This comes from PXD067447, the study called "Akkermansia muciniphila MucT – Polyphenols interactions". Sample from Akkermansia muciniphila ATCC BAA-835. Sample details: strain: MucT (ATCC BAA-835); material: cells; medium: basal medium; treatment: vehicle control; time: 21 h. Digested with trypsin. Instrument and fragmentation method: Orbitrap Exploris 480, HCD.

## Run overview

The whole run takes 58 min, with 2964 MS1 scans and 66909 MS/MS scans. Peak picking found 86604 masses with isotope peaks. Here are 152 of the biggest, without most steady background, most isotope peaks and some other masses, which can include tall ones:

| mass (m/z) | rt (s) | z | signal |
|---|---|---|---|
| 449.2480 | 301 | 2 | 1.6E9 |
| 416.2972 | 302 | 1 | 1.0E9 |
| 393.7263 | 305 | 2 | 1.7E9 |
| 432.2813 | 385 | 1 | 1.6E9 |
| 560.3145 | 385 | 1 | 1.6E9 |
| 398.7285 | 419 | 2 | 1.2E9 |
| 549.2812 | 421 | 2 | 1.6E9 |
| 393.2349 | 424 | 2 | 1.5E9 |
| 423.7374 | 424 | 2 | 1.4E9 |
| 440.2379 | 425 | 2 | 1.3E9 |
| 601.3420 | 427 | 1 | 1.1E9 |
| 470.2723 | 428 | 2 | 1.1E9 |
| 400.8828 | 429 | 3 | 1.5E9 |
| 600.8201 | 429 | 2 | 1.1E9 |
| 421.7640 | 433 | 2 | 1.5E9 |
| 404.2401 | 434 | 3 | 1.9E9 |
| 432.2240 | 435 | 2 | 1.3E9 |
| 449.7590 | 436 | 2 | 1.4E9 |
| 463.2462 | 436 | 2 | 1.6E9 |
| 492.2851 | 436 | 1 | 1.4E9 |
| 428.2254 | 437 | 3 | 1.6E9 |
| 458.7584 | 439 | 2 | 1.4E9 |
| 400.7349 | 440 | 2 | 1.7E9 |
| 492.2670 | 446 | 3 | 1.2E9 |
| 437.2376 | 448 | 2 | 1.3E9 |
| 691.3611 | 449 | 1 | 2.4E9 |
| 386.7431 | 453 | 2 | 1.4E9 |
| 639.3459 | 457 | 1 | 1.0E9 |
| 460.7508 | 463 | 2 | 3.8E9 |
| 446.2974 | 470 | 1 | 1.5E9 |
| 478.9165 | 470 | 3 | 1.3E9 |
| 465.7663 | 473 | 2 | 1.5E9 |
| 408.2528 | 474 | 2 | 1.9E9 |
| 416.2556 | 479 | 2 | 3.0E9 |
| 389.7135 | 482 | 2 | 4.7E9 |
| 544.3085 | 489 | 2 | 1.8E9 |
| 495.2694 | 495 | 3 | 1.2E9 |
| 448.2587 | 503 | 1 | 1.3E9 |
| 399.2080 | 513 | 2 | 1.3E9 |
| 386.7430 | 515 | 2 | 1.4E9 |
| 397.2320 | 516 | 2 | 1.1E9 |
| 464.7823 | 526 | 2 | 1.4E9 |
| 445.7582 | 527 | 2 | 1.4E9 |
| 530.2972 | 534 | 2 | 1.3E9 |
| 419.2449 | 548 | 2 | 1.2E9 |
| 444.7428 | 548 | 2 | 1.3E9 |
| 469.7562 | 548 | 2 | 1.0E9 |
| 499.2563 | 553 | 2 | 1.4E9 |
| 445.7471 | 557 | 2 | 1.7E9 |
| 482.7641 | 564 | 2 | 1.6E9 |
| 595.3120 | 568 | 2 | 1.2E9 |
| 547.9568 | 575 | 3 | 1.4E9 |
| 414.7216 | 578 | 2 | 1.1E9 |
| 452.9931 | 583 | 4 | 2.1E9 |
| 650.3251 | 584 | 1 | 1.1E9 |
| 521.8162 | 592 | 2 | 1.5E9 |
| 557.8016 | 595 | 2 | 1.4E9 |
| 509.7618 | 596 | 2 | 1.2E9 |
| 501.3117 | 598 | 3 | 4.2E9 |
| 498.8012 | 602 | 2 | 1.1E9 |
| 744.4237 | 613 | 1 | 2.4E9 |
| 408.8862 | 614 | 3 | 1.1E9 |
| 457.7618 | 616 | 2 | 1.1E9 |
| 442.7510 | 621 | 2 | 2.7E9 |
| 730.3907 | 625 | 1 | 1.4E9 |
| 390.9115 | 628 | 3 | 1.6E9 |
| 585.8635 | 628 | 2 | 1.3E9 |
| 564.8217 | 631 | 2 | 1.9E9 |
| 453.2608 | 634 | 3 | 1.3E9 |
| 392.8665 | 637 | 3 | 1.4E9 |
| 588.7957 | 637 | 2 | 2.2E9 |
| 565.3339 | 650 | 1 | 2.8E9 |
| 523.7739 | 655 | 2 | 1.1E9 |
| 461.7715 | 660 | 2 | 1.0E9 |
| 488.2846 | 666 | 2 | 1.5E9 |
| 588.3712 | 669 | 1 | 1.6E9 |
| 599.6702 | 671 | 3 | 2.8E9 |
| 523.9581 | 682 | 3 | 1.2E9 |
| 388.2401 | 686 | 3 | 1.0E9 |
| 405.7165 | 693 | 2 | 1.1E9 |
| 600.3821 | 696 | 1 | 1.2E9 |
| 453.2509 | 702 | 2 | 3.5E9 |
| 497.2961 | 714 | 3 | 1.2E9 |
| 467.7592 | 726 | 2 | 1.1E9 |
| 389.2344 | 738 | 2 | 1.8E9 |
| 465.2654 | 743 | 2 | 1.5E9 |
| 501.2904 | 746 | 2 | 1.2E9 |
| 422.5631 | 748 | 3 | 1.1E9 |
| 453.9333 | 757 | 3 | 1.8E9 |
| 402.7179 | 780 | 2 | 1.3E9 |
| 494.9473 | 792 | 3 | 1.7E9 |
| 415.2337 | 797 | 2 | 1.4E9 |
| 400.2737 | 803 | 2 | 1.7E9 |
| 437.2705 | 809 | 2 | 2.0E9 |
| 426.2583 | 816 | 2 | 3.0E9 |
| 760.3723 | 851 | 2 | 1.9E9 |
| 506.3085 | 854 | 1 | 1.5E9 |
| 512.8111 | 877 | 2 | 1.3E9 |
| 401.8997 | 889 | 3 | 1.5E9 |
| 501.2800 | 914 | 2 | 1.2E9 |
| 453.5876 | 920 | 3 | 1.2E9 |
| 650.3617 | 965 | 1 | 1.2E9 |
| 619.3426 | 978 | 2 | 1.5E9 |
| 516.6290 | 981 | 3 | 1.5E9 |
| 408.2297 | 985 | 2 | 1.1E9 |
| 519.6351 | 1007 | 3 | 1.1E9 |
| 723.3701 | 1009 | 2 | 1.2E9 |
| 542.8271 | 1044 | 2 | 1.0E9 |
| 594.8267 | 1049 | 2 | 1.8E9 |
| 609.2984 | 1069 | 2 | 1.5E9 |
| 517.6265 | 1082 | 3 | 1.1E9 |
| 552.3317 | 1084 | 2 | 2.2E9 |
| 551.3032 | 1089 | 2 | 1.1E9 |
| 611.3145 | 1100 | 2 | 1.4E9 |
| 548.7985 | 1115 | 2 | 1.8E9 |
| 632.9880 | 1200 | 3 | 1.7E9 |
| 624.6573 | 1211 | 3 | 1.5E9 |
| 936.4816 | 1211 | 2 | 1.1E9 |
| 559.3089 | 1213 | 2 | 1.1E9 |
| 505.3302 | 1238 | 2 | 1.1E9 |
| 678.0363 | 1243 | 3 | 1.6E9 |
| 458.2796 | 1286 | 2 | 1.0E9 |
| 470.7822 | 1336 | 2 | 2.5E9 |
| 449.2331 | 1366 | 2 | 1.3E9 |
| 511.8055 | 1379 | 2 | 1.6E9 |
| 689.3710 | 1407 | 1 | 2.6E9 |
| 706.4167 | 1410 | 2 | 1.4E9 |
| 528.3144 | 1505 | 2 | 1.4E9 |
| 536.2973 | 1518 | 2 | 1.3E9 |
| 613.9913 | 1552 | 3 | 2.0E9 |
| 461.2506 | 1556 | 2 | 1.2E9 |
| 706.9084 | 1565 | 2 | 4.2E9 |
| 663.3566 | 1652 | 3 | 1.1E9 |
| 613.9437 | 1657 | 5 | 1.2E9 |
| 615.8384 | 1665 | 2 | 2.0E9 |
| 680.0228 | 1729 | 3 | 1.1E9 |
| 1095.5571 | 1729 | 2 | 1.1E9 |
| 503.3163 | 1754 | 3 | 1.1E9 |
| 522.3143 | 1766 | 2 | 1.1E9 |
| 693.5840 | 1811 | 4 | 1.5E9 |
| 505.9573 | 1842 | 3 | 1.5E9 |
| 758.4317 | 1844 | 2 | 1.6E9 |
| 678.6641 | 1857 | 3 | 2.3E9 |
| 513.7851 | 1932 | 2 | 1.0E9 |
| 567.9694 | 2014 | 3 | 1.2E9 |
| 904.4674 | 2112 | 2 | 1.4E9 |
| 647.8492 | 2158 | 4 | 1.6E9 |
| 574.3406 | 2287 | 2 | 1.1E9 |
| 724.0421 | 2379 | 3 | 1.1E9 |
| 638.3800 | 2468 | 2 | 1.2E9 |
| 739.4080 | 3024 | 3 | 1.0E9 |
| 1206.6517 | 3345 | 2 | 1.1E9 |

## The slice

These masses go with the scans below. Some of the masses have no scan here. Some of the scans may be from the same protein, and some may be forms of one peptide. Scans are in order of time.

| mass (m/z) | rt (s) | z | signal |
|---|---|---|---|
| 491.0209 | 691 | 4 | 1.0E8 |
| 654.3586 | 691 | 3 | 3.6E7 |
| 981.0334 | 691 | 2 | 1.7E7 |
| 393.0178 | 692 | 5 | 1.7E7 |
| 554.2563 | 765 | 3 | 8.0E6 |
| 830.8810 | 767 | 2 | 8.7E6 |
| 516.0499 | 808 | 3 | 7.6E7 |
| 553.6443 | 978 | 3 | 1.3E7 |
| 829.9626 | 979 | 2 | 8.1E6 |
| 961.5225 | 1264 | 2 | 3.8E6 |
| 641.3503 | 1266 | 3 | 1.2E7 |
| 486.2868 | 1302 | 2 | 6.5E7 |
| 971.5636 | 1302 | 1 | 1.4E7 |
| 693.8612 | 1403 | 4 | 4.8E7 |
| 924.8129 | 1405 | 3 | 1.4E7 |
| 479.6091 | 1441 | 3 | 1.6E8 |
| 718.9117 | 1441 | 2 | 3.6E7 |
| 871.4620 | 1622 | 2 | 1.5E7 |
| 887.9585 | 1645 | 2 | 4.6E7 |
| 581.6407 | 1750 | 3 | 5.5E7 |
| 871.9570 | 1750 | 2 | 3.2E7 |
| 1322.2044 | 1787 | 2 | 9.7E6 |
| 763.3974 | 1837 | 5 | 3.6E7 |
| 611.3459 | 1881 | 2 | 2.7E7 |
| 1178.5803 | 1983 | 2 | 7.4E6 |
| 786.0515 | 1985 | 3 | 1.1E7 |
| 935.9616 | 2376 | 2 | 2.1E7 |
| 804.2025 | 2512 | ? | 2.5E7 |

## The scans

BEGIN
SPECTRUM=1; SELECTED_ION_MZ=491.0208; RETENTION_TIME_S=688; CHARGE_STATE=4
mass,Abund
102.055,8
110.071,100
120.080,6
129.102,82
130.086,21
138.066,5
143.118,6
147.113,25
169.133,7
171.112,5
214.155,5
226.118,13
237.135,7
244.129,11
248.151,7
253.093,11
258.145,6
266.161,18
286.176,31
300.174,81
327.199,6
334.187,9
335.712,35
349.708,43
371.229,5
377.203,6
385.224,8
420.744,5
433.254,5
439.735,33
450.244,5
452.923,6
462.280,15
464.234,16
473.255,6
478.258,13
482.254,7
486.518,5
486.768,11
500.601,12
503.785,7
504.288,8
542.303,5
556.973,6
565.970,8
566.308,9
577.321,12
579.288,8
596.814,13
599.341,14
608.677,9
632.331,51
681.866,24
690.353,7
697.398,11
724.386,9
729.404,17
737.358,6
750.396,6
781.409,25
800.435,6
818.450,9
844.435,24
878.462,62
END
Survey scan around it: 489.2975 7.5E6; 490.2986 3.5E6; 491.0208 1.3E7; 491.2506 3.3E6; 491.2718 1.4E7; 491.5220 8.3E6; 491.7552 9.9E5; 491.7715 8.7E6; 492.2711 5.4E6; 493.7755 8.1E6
Peak labels: 147.113 -> y1; 377.203 -> y3; 464.234 -> y4; 577.321 -> y5; 724.386 -> y6; 781.409 -> y7; 878.462 -> y8; 439.735 -> y8(2+); 503.785 -> y9(2+); 596.814 -> y11(2+); 632.331 -> y12(2+); 681.866 -> y13(2+); 750.396 -> y14(2+); 500.601 -> y14(3+); 565.970 -> y16(3+); 608.677 -> y17(3+); 266.161 -> b2; 462.280 -> b4; 599.341 -> b5; 300.174 -> b5(2+); 349.708 -> b6(2+); 385.224 -> b7(2+); 420.744 -> b8(2+); 478.258 -> b9(2+); 542.303 -> b10(2+); 129.102 -> y1-18; 130.086 -> y1-17; 258.145 -> y2-18; 248.151 -> b2-18; 486.518 -> precursor-18(4+); 486.768 -> precursor-17(4+); 143.118 -> int(VA-28); 171.112 -> int(VA); 237.135 -> int(VH); 244.129 -> int(DK); 334.187 -> int(PVH); 433.254 -> int(PVHV); 102.055 -> immonium E; 110.071 -> immonium H; 120.080 -> immonium F; 504.288 -> y9(2+) 13C; 566.308 -> y16(3+) 13C
Candidates: {"HKPVHVAADKPGFLSTEK": "99%"}
Source protein: PEGA domain-containing protein (Amuc_1752, B2UML4)

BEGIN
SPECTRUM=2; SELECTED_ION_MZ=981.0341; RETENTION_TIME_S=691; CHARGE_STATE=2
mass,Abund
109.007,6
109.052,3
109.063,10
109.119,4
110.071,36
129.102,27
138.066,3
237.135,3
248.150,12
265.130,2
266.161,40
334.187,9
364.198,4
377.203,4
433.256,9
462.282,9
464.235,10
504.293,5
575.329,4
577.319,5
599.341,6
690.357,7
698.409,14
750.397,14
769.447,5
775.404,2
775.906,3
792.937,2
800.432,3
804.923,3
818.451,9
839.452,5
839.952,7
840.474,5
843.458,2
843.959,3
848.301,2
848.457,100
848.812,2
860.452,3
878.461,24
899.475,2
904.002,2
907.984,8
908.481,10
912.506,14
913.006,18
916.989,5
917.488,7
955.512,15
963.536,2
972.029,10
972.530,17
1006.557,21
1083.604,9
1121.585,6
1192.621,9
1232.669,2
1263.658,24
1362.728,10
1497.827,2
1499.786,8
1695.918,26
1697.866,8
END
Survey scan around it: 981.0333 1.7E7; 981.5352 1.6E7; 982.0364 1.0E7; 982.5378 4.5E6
Same neutral mass as scan 1, in a different charge state and at about the same time. The peaks in common include that scan's b2, b4, b5, y3, y4, y5, y8 and y14(2+).
Peak labels: 377.203 -> y3; 464.235 -> y4; 577.319 -> y5; 878.461 -> y8; 1006.557 -> y9; 1121.585 -> y10; 1192.621 -> y11; 1263.658 -> y12; 1362.728 -> y13; 1499.786 -> y14; 750.397 -> y14(2+); 1695.918 -> y16; 848.457 -> y16(2+); 912.506 -> y17(2+); 266.161 -> b2; 462.282 -> b4; 599.341 -> b5; 698.409 -> b6; 769.447 -> b7; 955.512 -> b9; 1083.604 -> b10; 1497.827 -> b14; 792.937 -> b15(2+); 843.458 -> b16(2+); 907.984 -> b17(2+); 129.102 -> y1-18; 860.452 -> y8-18; 839.452 -> y16-18(2+); 839.952 -> y16-17(2+); 248.150 -> b2-18; 899.475 -> b17-17(2+); 972.029 -> precursor-18(2+); 972.530 -> precursor-17(2+); 237.135 -> int(VH); 334.187 -> int(PVH); 433.256 -> int(PVHV); 504.293 -> int(PVHVA); 575.329 -> int(PVHVAA); 110.071 -> immonium H; 843.959 -> b16(2+) 13C; 908.481 -> b17(2+) 13C; 913.006 -> y17(2+) 13C
Candidates: {"HKPVHVAADKPGFLSTEK": "99%"}
Source protein: PEGA domain-containing protein (Amuc_1752, B2UML4)

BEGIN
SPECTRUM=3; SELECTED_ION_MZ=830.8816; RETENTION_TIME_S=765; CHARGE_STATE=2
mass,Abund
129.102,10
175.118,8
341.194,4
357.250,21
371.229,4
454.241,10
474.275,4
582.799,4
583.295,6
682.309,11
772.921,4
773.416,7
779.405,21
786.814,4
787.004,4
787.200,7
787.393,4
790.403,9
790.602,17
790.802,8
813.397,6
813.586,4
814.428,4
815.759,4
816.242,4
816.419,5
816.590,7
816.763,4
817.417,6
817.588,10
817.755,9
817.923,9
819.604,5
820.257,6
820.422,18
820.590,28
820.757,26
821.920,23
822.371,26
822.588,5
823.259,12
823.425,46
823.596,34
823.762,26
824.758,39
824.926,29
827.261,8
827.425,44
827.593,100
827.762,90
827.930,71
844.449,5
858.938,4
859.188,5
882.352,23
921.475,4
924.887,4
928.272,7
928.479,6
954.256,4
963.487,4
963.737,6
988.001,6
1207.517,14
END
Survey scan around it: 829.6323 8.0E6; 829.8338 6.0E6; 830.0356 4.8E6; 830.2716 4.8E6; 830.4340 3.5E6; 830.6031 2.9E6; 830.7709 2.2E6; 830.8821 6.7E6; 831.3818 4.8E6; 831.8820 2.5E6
Peak labels: 175.118 -> y1; 882.352 -> y9; 1207.517 -> y12; 682.309 -> y13(2+); 454.241 -> b4; 779.405 -> b7; 822.371 -> precursor-17(2+)
Candidates: {"APERPIDCGNSGTGMR": "90%"}
Source protein: 3-phosphoshikimate 1-carboxyvinyltransferase (aroA, B2UN97)

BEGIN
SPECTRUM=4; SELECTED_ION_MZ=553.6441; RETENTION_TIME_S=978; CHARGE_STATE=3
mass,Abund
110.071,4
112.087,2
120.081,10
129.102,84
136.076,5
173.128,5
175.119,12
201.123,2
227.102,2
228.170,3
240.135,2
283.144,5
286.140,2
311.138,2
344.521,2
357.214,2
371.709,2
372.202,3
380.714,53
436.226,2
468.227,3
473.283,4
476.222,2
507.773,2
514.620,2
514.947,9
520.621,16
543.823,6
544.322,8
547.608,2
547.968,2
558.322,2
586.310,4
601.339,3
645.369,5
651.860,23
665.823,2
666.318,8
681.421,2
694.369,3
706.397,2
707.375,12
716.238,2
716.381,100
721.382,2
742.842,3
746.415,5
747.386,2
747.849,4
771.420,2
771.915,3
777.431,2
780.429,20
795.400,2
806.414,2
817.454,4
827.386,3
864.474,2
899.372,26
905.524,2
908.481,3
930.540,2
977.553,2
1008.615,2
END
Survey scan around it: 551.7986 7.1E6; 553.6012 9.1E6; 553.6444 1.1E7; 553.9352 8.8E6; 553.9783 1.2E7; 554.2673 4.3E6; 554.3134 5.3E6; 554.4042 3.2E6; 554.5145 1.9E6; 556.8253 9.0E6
Peak labels: 175.119 -> y1; 473.283 -> y4; 544.322 -> y5; 645.369 -> y6; 746.415 -> y7; 817.454 -> y8; 930.540 -> y9; 543.823 -> y10(2+); 601.339 -> y11(2+); 651.860 -> y12(2+); 716.381 -> y13(2+); 780.429 -> y14(2+); 520.621 -> y14(3+); 228.170 -> b2; 357.214 -> b3; 707.375 -> y13-18(2+); 771.420 -> y14-18(2+); 771.915 -> y14-17(2+); 547.968 -> precursor-17(3+); 112.087 -> immonium R-17
Candidates: {"VKETDRIATTAANLR": "99%"}
Source protein: 3-phosphoshikimate 1-carboxyvinyltransferase (aroA, B2UN97)

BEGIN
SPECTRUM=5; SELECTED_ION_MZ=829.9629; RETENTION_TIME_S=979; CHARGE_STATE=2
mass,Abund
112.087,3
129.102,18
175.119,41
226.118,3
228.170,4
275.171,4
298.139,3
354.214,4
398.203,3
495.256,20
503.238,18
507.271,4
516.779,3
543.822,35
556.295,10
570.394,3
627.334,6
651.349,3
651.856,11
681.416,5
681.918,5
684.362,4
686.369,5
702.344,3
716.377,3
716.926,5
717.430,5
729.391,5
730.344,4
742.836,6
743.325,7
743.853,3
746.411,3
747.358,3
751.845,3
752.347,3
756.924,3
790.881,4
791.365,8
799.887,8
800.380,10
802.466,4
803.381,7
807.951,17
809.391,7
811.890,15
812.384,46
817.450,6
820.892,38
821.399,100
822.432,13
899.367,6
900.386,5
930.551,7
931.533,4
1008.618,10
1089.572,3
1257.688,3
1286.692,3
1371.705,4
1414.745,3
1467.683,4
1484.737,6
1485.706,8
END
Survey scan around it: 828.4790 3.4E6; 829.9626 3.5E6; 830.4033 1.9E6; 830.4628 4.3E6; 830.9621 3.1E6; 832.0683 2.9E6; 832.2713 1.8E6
The same neutral mass as scan 4, in a different charge state and at about the same time. The peaks in common include scan 4's b2, y1, y7, y8, y9, y10(2+), y12(2+) and y13(2+).
Peak labels: 175.119 -> y1; 746.411 -> y7; 817.450 -> y8; 930.551 -> y9; 543.822 -> y10(2+); 651.856 -> y12(2+); 716.377 -> y13(2+); 228.170 -> b2; 729.391 -> b6; 1257.688 -> b12; 1371.705 -> b13; 686.369 -> b13(2+); 1414.745 -> y13-17; 112.087 -> immonium R-17
Candidates: {"VKETDRIATTAANLR": "99%"}
Source protein: 3-phosphoshikimate 1-carboxyvinyltransferase (aroA, B2UN97)

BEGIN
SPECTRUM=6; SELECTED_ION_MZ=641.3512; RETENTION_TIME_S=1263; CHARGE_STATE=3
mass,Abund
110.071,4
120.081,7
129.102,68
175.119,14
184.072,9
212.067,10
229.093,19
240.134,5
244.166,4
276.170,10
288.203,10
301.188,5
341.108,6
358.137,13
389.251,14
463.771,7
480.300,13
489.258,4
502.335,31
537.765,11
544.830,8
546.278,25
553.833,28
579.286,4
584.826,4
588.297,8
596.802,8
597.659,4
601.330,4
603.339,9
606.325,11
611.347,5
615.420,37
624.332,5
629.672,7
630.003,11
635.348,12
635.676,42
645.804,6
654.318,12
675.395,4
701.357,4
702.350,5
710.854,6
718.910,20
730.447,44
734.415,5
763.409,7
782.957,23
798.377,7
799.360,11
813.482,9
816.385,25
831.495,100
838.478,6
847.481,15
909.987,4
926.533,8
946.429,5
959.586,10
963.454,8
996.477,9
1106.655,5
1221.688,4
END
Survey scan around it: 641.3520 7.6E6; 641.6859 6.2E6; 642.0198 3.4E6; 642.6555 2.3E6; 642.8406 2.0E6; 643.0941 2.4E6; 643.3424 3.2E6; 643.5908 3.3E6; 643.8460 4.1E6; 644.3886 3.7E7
Peak labels: 175.119 -> y1; 288.203 -> y2; 389.251 -> y3; 502.335 -> y4; 615.420 -> y5; 730.447 -> y6; 831.495 -> y7; 959.586 -> y8; 480.300 -> y8(2+); 1106.655 -> y9; 553.833 -> y9(2+); 1221.688 -> y10; 611.347 -> y10(2+); 675.395 -> y11(2+); 718.910 -> y12(2+); 782.957 -> y13(2+); 847.481 -> y14(2+); 603.339 -> y15(3+); 229.093 -> b2; 358.137 -> b3; 701.357 -> b6; 816.385 -> b7; 963.454 -> b8; 546.278 -> b9(2+); 596.802 -> b10(2+); 654.318 -> b11(2+); 710.854 -> b12(2+); 813.482 -> y7-18; 544.830 -> y9-18(2+); 838.478 -> y14-18(2+); 212.067 -> b2-17; 341.108 -> b3-17; 798.377 -> b7-18; 799.360 -> b7-17; 946.429 -> b8-17; 537.765 -> b9-17(2+); 645.804 -> b11-17(2+); 702.350 -> b12-17(2+); 635.348 -> precursor-18(3+); 635.676 -> precursor-17(3+); 276.170 -> int(FK); 120.081 -> immonium F
Candidates: {"NNEKSKDFKTDILTIR": "99%"}
Source protein: PEGA domain-containing protein (Amuc_1752, B2UML4)

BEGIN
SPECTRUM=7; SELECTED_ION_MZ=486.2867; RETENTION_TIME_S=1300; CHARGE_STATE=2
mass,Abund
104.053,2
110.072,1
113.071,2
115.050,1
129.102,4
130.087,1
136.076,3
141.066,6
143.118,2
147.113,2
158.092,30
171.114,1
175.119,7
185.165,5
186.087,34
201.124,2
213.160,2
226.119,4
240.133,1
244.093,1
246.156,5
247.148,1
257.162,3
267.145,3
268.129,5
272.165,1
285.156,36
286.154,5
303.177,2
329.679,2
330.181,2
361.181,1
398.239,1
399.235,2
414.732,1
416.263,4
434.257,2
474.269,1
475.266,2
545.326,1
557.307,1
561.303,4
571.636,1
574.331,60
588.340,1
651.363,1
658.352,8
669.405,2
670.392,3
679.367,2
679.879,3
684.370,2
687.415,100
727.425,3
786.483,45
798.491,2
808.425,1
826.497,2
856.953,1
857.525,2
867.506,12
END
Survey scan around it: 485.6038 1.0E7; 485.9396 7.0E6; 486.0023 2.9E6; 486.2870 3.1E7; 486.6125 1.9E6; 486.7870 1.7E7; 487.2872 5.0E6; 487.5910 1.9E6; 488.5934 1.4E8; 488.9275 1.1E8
Peak labels: 175.119 -> y1; 303.177 -> y2; 416.263 -> y3; 574.331 -> y5; 687.415 -> y6; 786.483 -> y7; 857.525 -> y8; 186.087 -> b2; 285.156 -> b3; 398.239 -> b4; 286.154 -> y2-17; 399.235 -> y3-17; 557.307 -> y5-17; 670.392 -> y6-17; 267.145 -> b3-18; 268.129 -> b3-17; 158.092 -> a2; 257.162 -> a3; 143.118 -> int(AV-28); 171.114 -> int(AV); 185.165 -> int(VI-28); 201.124 -> int(IS); 213.160 -> int(VI)
Candidates: {"NAVISALQR": "99%"}
Source protein: 3-phosphoshikimate 1-carboxyvinyltransferase (aroA, B2UN97)
Likely interfering peptide: VKDQVNLPSIDAR, 3+, precursor 485.60. Ions: 246.156 -> y2; 361.181 -> y3; 474.269 -> y4; 561.303 -> y5; 658.352 -> y6; 684.370 -> b6

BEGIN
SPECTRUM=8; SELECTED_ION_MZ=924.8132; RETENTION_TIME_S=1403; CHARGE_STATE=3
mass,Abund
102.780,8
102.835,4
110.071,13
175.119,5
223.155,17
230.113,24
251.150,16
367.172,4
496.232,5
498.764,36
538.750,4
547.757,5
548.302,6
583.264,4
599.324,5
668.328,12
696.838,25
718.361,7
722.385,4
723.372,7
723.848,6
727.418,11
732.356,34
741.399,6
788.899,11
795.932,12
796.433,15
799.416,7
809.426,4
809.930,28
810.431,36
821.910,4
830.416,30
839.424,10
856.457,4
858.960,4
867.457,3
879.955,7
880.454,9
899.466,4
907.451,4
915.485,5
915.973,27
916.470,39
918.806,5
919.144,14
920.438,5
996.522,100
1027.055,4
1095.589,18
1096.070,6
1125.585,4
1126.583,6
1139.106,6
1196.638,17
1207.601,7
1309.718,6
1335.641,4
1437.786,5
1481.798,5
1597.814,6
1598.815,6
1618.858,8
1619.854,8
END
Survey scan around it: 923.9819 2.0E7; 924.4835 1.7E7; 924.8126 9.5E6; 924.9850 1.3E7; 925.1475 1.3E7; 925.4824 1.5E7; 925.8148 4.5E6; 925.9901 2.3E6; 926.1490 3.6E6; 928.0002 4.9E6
Peak labels: 175.119 -> y1; 599.324 -> y5; 727.418 -> y6; 899.466 -> y8; 996.522 -> y9; 498.764 -> y9(2+); 1095.589 -> y10; 548.302 -> y10(2+); 1196.638 -> y11; 1309.718 -> y12; 1437.786 -> y14; 1027.055 -> y20(2+); 1139.106 -> y22(2+); 496.232 -> b4; 583.264 -> b5; 920.438 -> b8; 547.757 -> b10(2+); 1207.601 -> b11; 1335.641 -> b12; 668.328 -> b12(2+); 696.838 -> b13(2+); 732.356 -> b14(2+); 788.899 -> b15(2+); 839.424 -> b16(2+); 538.750 -> b10-18(2+); 723.848 -> b14-17(2+); 830.416 -> b16-18(2+); 879.955 -> b17-18(2+); 880.454 -> b17-17(2+); 918.806 -> precursor-18(3+); 919.144 -> precursor-17(3+); 223.155 -> int(LH-28); 251.150 -> int(LH); 110.071 -> immonium H
Candidates: {"MNLHSHSISSLQGALTVPGDKSISHR": "99%"}
Source protein: 3-phosphoshikimate 1-carboxyvinyltransferase (aroA, B2UN97)

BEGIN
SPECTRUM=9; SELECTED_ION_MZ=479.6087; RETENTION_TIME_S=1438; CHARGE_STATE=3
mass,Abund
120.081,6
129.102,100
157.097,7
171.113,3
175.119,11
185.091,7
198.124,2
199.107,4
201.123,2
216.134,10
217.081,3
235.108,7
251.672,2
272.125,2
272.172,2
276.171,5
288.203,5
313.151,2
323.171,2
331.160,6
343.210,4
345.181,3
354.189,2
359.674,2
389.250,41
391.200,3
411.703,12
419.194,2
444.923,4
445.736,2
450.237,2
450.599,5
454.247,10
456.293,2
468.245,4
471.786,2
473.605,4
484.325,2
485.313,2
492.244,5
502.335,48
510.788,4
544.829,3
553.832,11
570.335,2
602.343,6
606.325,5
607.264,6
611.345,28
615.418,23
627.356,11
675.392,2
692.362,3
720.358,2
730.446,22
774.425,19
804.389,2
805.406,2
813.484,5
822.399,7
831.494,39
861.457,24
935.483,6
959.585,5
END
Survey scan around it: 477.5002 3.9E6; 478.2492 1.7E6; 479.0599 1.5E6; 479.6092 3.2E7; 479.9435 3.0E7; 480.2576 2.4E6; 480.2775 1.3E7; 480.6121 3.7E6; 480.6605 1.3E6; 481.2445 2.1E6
Compared with scan 6, this peptide measures about 485.23 Da lighter. The peaks in common include scan 6's y4, y5, y6, y7, y8, y9(2+), y10(2+) and y11(2+). Shifted by that mass, divided by the ion's charge: that scan's b6 to 216.134 (b2 here), b7 to 331.160 (b3 here), b10(2+) to 354.189 (b6(2+) here), b11(2+) to 411.703 (b7(2+) here), b12(2+) to 468.245 (b8(2+) here).
Peak labels: 175.119 -> y1; 288.203 -> y2; 389.250 -> y3; 502.335 -> y4; 251.672 -> y4(2+); 615.418 -> y5; 730.446 -> y6; 831.494 -> y7; 959.585 -> y8; 553.832 -> y9(2+); 611.345 -> y10(2+); 675.392 -> y11(2+); 450.599 -> y11(3+); 216.134 -> b2; 331.160 -> b3; 606.325 -> b5; 354.189 -> b6(2+); 822.399 -> b7; 411.703 -> b7(2+); 935.483 -> b8; 468.245 -> b8(2+); 484.325 -> y4-18; 813.484 -> y7-18; 471.786 -> y8-17(2+); 544.829 -> y9-18(2+); 602.343 -> y10-18(2+); 198.124 -> b2-18; 199.107 -> b2-17; 313.151 -> b3-18; 345.181 -> b6-18(2+); 804.389 -> b7-18; 473.605 -> precursor-18(3+); 217.081 -> int(TD); 276.171 -> int(FK); 391.200 -> int(KDF); 492.244 -> int(DFKT); 120.081 -> immonium F
Candidates: {"SKDFKTDILTIR": "99%"}
Source protein: PEGA domain-containing protein (Amuc_1752, B2UML4)

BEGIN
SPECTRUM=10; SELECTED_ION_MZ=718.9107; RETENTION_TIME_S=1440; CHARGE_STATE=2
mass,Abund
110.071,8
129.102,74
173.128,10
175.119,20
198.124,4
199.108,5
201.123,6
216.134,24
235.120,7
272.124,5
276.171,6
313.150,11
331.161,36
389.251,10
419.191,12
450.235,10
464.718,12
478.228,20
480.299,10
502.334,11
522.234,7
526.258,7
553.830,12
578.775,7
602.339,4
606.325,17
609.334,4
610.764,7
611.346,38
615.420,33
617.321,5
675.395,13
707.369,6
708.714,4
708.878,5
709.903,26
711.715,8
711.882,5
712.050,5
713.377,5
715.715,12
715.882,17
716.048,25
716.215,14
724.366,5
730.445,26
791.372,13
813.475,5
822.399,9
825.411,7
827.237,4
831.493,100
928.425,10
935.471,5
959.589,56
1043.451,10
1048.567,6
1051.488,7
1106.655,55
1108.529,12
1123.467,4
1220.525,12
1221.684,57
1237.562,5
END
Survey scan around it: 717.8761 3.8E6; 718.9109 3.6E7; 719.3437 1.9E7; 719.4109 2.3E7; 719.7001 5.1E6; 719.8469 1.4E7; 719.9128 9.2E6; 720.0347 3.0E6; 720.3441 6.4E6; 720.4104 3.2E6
Same neutral mass as scan 9, in a different charge state and at about the same time. Shared peaks include scan 9's y4, y5, y6, y7, y8, y9(2+), y10(2+) and y11(2+).
Peak labels: 175.119 -> y1; 389.251 -> y3; 502.334 -> y4; 615.420 -> y5; 730.445 -> y6; 831.493 -> y7; 959.589 -> y8; 480.299 -> y8(2+); 1106.655 -> y9; 553.830 -> y9(2+); 1221.684 -> y10; 611.346 -> y10(2+); 675.395 -> y11(2+); 216.134 -> b2; 331.161 -> b3; 478.228 -> b4; 606.325 -> b5; 707.369 -> b6; 822.399 -> b7; 1048.567 -> b9; 813.475 -> y7-18; 602.339 -> y10-18(2+); 198.124 -> b2-18; 199.108 -> b2-17; 313.150 -> b3-18; 450.235 -> a4; 709.903 -> precursor-18(2+); 276.171 -> int(FK)
Candidates: {"SKDFKTDILTIR": "99%"}
Source protein: PEGA domain-containing protein (Amuc_1752, B2UML4)
Likely interfering peptide: SLEGPETDAYLSR, 2+, precursor 719.35. Ions: 201.123 -> b2; 609.334 -> y5; 724.366 -> y6; 825.411 -> y7; 1108.529 -> y10; 1237.562 -> y11

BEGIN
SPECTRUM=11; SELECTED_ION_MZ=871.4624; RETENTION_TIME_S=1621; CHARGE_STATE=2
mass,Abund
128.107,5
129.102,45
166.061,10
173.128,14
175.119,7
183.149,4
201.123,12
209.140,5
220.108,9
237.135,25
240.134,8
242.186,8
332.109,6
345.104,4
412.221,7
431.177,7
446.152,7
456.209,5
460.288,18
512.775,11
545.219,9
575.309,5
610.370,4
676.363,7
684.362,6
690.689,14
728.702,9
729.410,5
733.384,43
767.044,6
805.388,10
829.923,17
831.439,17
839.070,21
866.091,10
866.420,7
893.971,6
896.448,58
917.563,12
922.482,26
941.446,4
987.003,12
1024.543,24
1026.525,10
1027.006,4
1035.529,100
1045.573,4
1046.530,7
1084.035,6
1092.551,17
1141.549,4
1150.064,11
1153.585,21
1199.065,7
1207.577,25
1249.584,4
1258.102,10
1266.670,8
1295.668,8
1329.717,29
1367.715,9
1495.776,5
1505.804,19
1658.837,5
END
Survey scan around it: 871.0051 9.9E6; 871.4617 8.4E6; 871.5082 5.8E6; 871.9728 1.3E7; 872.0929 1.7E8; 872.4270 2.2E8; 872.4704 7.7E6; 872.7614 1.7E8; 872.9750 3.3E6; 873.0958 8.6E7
Peak labels: 831.439 -> y8; 1045.573 -> y10; 1295.668 -> y12; 1505.804 -> y14; 237.135 -> b2; 129.102 -> y1-18; 209.140 -> a2
Candidates: {"VHPISYTLPMASAQVK": "90%"}
Source protein: 3-phosphoshikimate 1-carboxyvinyltransferase (aroA, B2UN97)
Likely interfering peptide: VTDDNPEGKYQTLEKYGTDLTAR, 3+, precursor 872.09. Ions: 175.119 -> y1; 201.123 -> b2; 431.177 -> b4; 460.288 -> y4; 545.219 -> b5; 676.363 -> y6; 733.384 -> y7; 896.448 -> y8; 1024.543 -> y9; 1153.585 -> y10; 1266.670 -> y11; 1367.715 -> y12; 1495.776 -> y13; 1658.837 -> y14

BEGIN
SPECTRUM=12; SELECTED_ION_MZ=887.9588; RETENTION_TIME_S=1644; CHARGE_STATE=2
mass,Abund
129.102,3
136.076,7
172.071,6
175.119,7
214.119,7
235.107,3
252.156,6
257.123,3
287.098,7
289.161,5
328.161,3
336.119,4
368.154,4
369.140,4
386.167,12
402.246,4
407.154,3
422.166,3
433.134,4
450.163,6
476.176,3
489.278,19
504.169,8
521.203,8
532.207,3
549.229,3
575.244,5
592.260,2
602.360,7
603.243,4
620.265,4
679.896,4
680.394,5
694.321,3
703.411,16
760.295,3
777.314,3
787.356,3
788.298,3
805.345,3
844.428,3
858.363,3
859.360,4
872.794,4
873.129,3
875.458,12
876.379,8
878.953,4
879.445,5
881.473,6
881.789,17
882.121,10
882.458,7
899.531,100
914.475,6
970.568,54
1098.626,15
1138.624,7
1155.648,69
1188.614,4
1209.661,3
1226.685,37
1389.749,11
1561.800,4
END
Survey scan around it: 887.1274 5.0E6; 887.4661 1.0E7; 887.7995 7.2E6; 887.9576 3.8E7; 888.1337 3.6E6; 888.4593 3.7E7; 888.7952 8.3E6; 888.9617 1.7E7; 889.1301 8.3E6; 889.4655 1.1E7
Peak labels: 175.119 -> y1; 289.161 -> y2; 402.246 -> y3; 489.278 -> y4; 602.360 -> y5; 703.411 -> y6; 899.531 -> y8; 970.568 -> y9; 1098.626 -> y10; 1155.648 -> y11; 1226.685 -> y12; 1389.749 -> y13; 1561.800 -> y15; 214.119 -> b2; 386.167 -> b4; 549.229 -> b5; 620.265 -> b6; 805.345 -> b8; 876.379 -> b9; 1138.624 -> y11-17; 1209.661 -> y12-17; 368.154 -> b4-18; 369.140 -> b4-17; 532.207 -> b5-17; 603.243 -> b6-17; 859.360 -> b9-17; 878.953 -> precursor-18(2+); 879.445 -> precursor-17(2+); 172.071 -> int(NG); 235.107 -> int(YA); 257.123 -> int(AGQ); 287.098 -> int(NGD); 328.161 -> int(AGQA); 336.119 -> int(GDY); 407.154 -> int(GDYA); 450.163 -> int(NGDY); 136.076 -> immonium Y
Candidates: {"VNGDYAGQAPVTLSLNR": "99%"}
Source protein: PEGA domain-containing protein (Amuc_1752, B2UML4)

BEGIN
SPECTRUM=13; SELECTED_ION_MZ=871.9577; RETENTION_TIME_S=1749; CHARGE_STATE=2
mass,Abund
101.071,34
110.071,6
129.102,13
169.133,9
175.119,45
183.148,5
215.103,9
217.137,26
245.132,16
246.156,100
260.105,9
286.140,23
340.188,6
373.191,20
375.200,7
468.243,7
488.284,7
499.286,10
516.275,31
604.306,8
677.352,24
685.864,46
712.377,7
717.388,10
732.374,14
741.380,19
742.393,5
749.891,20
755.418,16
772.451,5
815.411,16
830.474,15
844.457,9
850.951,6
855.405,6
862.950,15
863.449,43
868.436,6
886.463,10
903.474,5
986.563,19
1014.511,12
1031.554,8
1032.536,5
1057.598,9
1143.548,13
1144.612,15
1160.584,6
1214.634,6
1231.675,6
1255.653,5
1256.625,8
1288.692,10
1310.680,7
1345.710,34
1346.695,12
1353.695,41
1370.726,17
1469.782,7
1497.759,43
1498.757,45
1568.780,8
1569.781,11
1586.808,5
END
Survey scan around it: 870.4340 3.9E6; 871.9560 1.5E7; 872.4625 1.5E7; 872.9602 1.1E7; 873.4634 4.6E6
Peak labels: 175.119 -> y1; 246.156 -> y2; 375.200 -> y3; 488.284 -> y4; 772.451 -> y7; 903.474 -> y8; 1031.554 -> y9; 516.275 -> y9(2+); 1160.584 -> y10; 1370.726 -> y12; 685.864 -> y12(2+); 1498.757 -> y13; 749.891 -> y13(2+); 815.411 -> y14(2+); 245.132 -> b2; 373.191 -> b3; 712.377 -> b6; 1497.759 -> b13; 1568.780 -> b14; 755.418 -> y7-17; 886.463 -> y8-17; 1014.511 -> y9-17; 1143.548 -> y10-17; 1256.625 -> y11-17; 1353.695 -> y12-17; 677.352 -> y12-17(2+); 741.380 -> y13-17(2+); 217.137 -> a2; 862.950 -> precursor-18(2+); 863.449 -> precursor-17(2+); 260.105 -> int(MQ); 340.188 -> int(PLE); 468.243 -> int(QPLE); 101.071 -> immonium Q; 1569.781 -> b14 13C
Candidates: {"IMQPLEQMGARIEAR": "99%"}
Source protein: 3-phosphoshikimate 1-carboxyvinyltransferase (aroA, B2UN97)
Likely interfering peptide: VDAIGGSSAGVIINSEVR, 2+, precursor 872.47. Ions: 215.103 -> b2; 286.140 -> b3; 604.306 -> y5; 717.388 -> y6; 830.474 -> y7; 986.563 -> y9; 1057.598 -> y10; 1288.692 -> y13; 1345.710 -> y14

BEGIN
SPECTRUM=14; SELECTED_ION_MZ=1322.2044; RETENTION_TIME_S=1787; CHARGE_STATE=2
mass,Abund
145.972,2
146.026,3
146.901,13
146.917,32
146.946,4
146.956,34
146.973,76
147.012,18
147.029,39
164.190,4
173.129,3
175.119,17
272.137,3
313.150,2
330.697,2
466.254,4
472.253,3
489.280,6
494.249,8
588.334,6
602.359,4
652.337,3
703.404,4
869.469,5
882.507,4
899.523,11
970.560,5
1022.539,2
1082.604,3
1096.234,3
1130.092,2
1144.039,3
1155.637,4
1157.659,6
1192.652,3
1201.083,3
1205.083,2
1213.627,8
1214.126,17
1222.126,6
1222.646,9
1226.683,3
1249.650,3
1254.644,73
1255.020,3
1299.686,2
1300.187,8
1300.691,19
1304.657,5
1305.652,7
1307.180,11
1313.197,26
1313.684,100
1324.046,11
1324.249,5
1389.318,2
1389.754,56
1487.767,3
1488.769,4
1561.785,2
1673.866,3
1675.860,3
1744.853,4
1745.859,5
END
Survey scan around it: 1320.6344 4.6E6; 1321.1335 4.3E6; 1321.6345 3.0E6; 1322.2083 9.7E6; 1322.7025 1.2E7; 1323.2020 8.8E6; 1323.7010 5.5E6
Compared with scan 12, the neutral mass is about 868.49 Da heavier. Recurring here: that scan's y5, y6, y8, y9, y11, y12, y13 and y15. Moved by the same mass: scan 12's b2 to 1082.604 (b11 here), b4 to 1254.644 (b13 here), b6 to 1488.769 (b15 here), b9 to 1744.853 (b18 here).
Peak labels: 175.119 -> y1; 489.280 -> y4; 602.359 -> y5; 703.404 -> y6; 899.523 -> y8; 970.560 -> y9; 1155.637 -> y11; 1226.683 -> y12; 1389.754 -> y13; 1561.785 -> y15; 1675.860 -> y16; 1022.539 -> y19(2+); 1130.092 -> y22(2+); 1222.126 -> y24(2+); 869.469 -> b9; 1082.604 -> b11; 1254.644 -> b13; 1488.769 -> b15; 1744.853 -> b18; 272.137 -> y2-17; 472.253 -> y4-17; 882.507 -> y8-17; 1487.767 -> y14-17; 1213.627 -> y24-17(2+); 173.129 -> a2; 1313.197 -> precursor-18(2+); 1313.684 -> precursor-17(2+); 313.150 -> int(PSGA); 1214.126 -> y24-17(2+) 13C; 1745.859 -> b18 13C
Candidates: {"SIPSGASLRVNGDYAGQAPVTLSLNR": "99%"}
Source protein: PEGA domain-containing protein (Amuc_1752, B2UML4)

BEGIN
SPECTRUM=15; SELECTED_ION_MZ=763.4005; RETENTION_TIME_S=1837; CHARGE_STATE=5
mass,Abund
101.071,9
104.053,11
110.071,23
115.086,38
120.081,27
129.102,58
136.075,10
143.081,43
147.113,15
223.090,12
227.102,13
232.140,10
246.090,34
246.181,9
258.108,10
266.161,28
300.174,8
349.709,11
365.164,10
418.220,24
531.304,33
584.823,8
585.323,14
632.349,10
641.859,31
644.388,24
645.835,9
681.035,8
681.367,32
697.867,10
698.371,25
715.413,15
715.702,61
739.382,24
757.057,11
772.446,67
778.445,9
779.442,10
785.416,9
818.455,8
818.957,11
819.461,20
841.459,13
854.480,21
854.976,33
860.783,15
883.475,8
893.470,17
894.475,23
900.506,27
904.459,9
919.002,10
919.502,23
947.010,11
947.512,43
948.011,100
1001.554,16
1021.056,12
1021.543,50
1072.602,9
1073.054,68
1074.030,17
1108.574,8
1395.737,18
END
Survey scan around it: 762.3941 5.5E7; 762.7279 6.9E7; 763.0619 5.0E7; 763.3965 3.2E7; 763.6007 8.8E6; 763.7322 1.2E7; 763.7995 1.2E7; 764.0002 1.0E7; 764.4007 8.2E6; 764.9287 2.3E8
Compared with scan 1, this peptide measures about 1851.91 Da heavier. The peaks in common include scan 1's b2, b5(2+) and b6(2+).
Peak labels: 232.140 -> y2; 418.220 -> y3; 531.304 -> y4; 644.388 -> y5; 772.446 -> y7; 900.506 -> y8; 1001.554 -> y9; 266.161 -> b2; 300.174 -> b5(2+); 349.709 -> b6(2+); 785.416 -> b21(3+); 860.783 -> b23(3+); 904.459 -> b24(3+); 883.475 -> y8-17; 258.108 -> int(AAD); 101.071 -> immonium Q; 104.053 -> immonium M; 110.071 -> immonium H; 120.081 -> immonium F; 136.075 -> immonium Y
Candidates: {"HKPVHVAADKPGFLSTEKTFYPEMTTQGAILWGR": "90%"}
Source protein: PEGA domain-containing protein (Amuc_1752, B2UML4)

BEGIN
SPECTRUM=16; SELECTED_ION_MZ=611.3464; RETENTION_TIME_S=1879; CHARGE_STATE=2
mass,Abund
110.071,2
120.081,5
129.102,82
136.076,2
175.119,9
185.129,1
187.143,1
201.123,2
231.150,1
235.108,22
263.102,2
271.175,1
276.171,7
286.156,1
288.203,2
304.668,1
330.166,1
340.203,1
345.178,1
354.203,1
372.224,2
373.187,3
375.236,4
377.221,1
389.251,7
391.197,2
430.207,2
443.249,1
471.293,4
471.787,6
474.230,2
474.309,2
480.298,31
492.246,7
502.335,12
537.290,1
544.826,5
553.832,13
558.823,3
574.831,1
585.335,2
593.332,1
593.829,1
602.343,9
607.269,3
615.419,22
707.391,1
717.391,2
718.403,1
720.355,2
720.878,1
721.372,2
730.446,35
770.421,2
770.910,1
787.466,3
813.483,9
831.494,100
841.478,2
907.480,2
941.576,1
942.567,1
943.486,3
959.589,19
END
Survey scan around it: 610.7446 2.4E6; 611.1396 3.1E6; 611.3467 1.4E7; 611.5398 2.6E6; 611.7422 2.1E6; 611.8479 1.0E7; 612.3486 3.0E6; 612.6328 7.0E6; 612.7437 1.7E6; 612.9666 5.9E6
Compared with scan 9, the neutral mass is about 215.13 Da lighter. Recurring here: scan 9's y2, y3, y4, y5, y6, y7, y8 and y9(2+). Shifted by that mass: scan 9's b5 to 391.197 (b3 here), b7 to 607.269 (b5 here), b8 to 720.355 (b6 here).
Peak labels: 175.119 -> y1; 288.203 -> y2; 389.251 -> y3; 502.335 -> y4; 615.419 -> y5; 730.446 -> y6; 831.494 -> y7; 959.589 -> y8; 480.298 -> y8(2+); 553.832 -> y9(2+); 263.102 -> b2; 391.197 -> b3; 492.246 -> b4; 607.269 -> b5; 720.355 -> b6; 271.175 -> y2-17; 372.224 -> y3-17; 813.483 -> y7-18; 941.576 -> y8-18; 942.567 -> y8-17; 471.293 -> y8-18(2+); 471.787 -> y8-17(2+); 544.826 -> y9-18(2+); 373.187 -> b3-18; 474.230 -> b4-18; 235.108 -> a2; 602.343 -> precursor-18(2+); 276.171 -> int(FK); 330.166 -> int(TDI); 345.178 -> int(KTD); 377.221 -> int(FKT); 443.249 -> int(TDIL); 120.081 -> immonium F
Candidates: {"DFKTDILTIR": "99%"}
Source protein: PEGA domain-containing protein (Amuc_1752, B2UML4)

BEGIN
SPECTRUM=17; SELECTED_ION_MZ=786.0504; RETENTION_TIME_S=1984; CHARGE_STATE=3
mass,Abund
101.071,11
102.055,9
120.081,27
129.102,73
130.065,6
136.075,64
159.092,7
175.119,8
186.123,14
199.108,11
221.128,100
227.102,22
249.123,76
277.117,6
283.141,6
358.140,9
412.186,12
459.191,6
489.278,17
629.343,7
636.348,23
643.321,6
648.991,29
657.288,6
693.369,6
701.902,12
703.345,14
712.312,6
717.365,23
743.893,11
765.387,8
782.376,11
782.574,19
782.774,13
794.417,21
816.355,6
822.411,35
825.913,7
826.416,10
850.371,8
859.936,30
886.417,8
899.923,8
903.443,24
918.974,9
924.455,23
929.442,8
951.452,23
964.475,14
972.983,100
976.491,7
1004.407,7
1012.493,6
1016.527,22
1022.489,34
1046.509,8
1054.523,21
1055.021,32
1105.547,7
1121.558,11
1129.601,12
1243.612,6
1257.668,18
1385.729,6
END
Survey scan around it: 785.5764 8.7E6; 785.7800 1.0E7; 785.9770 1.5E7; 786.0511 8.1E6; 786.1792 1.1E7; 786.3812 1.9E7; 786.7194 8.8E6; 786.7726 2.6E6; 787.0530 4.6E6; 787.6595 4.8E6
Peak labels: 717.365 -> y6; 903.443 -> y7; 1016.527 -> y8; 1129.601 -> y9; 1257.668 -> y11; 629.343 -> y11(2+); 1385.729 -> y12; 693.369 -> y12(2+); 743.893 -> y13(2+); 794.417 -> y14(2+); 859.936 -> y15(2+); 924.455 -> y16(2+); 972.983 -> y17(2+); 648.991 -> y17(3+); 1054.523 -> y18(2+); 703.345 -> y18(3+); 249.123 -> b2; 412.186 -> b3; 129.102 -> y1-18; 643.321 -> y5-17; 886.417 -> y7-17; 964.475 -> y17-17(2+); 221.128 -> a2; 199.108 -> int(PE-28); 227.102 -> int(PE); 358.140 -> int(PEM); 459.191 -> int(PEMT); 101.071 -> immonium Q; 102.055 -> immonium E; 120.081 -> immonium F; 136.075 -> immonium Y; 159.092 -> immonium W; 1055.021 -> y18(2+) 13C
Candidates: {"TFYPEMTTQGAILWGRNNEK": "99%"}
Source protein: PEGA domain-containing protein (Amuc_1752, B2UML4)

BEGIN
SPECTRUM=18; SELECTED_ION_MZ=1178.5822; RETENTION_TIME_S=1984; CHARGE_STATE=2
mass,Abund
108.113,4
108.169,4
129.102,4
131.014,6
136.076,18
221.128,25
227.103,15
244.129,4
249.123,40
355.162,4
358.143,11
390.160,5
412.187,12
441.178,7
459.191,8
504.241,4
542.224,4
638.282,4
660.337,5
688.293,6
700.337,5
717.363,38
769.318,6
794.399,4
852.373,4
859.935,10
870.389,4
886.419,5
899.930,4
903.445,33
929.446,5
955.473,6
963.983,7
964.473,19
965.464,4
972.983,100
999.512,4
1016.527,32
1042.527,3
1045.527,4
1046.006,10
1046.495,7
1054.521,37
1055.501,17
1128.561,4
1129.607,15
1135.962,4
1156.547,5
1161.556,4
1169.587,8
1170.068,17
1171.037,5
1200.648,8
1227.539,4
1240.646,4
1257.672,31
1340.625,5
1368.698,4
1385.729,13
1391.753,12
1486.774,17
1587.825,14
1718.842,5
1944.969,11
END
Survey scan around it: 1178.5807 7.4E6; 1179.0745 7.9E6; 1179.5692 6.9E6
Same neutral mass as scan 17, at another charge and at about the same time. Recurring here: scan 17's y7, y8, y9, y11, y12, y15(2+), y17(2+) and y18(2+).
Peak labels: 504.241 -> y4; 660.337 -> y5; 717.363 -> y6; 903.445 -> y7; 1016.527 -> y8; 1129.607 -> y9; 1200.648 -> y10; 1257.672 -> y11; 1385.729 -> y12; 1486.774 -> y13; 1587.825 -> y14; 859.935 -> y15(2+); 1944.969 -> y17; 972.983 -> y17(2+); 1054.521 -> y18(2+); 249.123 -> b2; 412.187 -> b3; 638.282 -> b5; 769.318 -> b6; 1227.539 -> b11; 1340.625 -> b12; 129.102 -> y1-18; 700.337 -> y6-17; 886.419 -> y7-17; 1240.646 -> y11-17; 1368.698 -> y12-17; 963.983 -> y17-18(2+); 964.473 -> y17-17(2+); 1046.006 -> y18-17(2+); 221.128 -> a2; 1170.068 -> precursor-17(2+); 227.103 -> int(PE); 358.143 -> int(PEM); 459.191 -> int(PEMT); 688.293 -> int(PEMTTQ); 136.076 -> immonium Y
Candidates: {"TFYPEMTTQGAILWGRNNEK": "90%"}
Source protein: PEGA domain-containing protein (Amuc_1752, B2UML4)

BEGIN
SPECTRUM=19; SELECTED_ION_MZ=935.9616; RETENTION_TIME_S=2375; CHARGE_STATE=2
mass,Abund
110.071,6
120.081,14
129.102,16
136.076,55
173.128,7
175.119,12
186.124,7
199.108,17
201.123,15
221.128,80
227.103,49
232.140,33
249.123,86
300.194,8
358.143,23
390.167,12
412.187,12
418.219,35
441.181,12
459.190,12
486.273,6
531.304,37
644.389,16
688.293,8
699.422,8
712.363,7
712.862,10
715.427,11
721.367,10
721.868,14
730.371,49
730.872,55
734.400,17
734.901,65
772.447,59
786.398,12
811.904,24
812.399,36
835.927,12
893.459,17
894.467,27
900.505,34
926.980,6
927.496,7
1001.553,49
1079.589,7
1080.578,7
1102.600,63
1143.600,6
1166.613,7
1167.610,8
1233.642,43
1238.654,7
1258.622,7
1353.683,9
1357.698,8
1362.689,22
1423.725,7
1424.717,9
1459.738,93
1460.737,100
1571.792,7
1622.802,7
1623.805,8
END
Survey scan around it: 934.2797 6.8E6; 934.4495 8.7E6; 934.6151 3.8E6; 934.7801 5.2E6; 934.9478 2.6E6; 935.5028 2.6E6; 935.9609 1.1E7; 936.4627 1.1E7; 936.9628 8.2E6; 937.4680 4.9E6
Compared with scan 17, this peptide measures about 485.22 Da lighter. The peaks in common include that scan's b2 and b3. Moved by the same mass: scan 17's y6 to 232.140 (y2 here), y7 to 418.219 (y3 here), y8 to 531.304 (y4 here), y9 to 644.389 (y5 here), y11 to 772.447 (y7 here).
Peak labels: 175.119 -> y1; 232.140 -> y2; 418.219 -> y3; 531.304 -> y4; 644.389 -> y5; 715.427 -> y6; 772.447 -> y7; 900.505 -> y8; 1001.553 -> y9; 1102.600 -> y10; 1233.642 -> y11; 1362.689 -> y12; 1459.738 -> y13; 730.371 -> y13(2+); 1622.802 -> y14; 811.904 -> y14(2+); 249.123 -> b2; 412.187 -> b3; 721.367 -> y13-18(2+); 221.128 -> a2; 199.108 -> int(PE-28); 227.103 -> int(PE); 358.143 -> int(PEM); 390.167 -> int(YPE); 459.190 -> int(PEMT); 688.293 -> int(PEMTTQ); 120.081 -> immonium F; 136.076 -> immonium Y; 721.868 -> y13-18(2+) 13C; 730.872 -> y13(2+) 13C; 812.399 -> y14(2+) 13C; 1460.737 -> y13 13C; 1623.805 -> y14 13C
Candidates: {"TFYPEMTTQGAILWGR": "99%"}
Source protein: PEGA domain-containing protein (Amuc_1752, B2UML4)

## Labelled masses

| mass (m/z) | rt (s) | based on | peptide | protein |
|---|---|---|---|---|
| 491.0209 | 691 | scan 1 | HKPVHVAADKPGFLSTEK | PEGA domain-containing protein (B2UML4) |
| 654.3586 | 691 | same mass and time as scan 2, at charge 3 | HKPVHVAADKPGFLSTEK | PEGA domain-containing protein (B2UML4) |
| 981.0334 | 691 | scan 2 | HKPVHVAADKPGFLSTEK | PEGA domain-containing protein (B2UML4) |
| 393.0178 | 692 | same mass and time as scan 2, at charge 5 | HKPVHVAADKPGFLSTEK | PEGA domain-containing protein (B2UML4) |
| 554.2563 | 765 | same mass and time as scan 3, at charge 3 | APERPIDCGNSGTGMR | aroA |
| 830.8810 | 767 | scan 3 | APERPIDCGNSGTGMR | aroA |
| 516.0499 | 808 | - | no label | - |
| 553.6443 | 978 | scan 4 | VKETDRIATTAANLR | aroA |
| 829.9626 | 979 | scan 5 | VKETDRIATTAANLR | aroA |
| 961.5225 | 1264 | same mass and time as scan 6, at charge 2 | NNEKSKDFKTDILTIR | PEGA domain-containing protein (B2UML4) |
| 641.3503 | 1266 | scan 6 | NNEKSKDFKTDILTIR | PEGA domain-containing protein (B2UML4) |
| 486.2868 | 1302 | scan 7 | NAVISALQR | aroA |
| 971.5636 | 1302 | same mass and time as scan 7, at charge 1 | NAVISALQR | aroA |
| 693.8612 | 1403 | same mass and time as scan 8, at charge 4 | MNLHSHSISSLQGALTVPGDKSISHR | aroA |
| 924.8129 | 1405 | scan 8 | MNLHSHSISSLQGALTVPGDKSISHR | aroA |
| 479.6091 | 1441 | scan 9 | SKDFKTDILTIR | PEGA domain-containing protein (B2UML4) |
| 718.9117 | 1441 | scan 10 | SKDFKTDILTIR | PEGA domain-containing protein (B2UML4) |
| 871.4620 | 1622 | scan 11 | VHPISYTLPMASAQVK | aroA |
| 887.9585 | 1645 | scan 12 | VNGDYAGQAPVTLSLNR | PEGA domain-containing protein (B2UML4) |
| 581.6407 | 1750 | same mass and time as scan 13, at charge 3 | IMQPLEQMGARIEAR | aroA |
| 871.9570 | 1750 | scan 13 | IMQPLEQMGARIEAR | aroA |
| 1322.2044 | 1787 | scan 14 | SIPSGASLRVNGDYAGQAPVTLSLNR | PEGA domain-containing protein (B2UML4) |
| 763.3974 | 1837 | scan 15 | HKPVHVAADKPGFLSTEKTFYPEMTTQGAILWGR | PEGA domain-containing protein (B2UML4) |
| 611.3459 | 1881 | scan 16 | DFKTDILTIR | PEGA domain-containing protein (B2UML4) |
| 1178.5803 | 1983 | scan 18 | TFYPEMTTQGAILWGRNNEK | PEGA domain-containing protein (B2UML4) |
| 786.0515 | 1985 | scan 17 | TFYPEMTTQGAILWGRNNEK | PEGA domain-containing protein (B2UML4) |
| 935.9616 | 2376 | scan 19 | TFYPEMTTQGAILWGR | PEGA domain-containing protein (B2UML4) |
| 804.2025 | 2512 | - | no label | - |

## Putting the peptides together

- Scans 1, 2, 6, 9, 10, 12, 14, 15, 16, 17, 18 and 19: 9 peptides of PEGA domain-containing protein (Amuc_1752, B2UML4). These scans cover residues 33-108 of its 126 residues.
- Scans 3, 4, 5, 7, 8, 11 and 13: 6 peptides of 3-phosphoshikimate 1-carboxyvinyltransferase (aroA, B2UN97). These scans cover residues 1-26, 88-103, 132-146, 162-177, 270-278 and 349-363 of its 435 residues.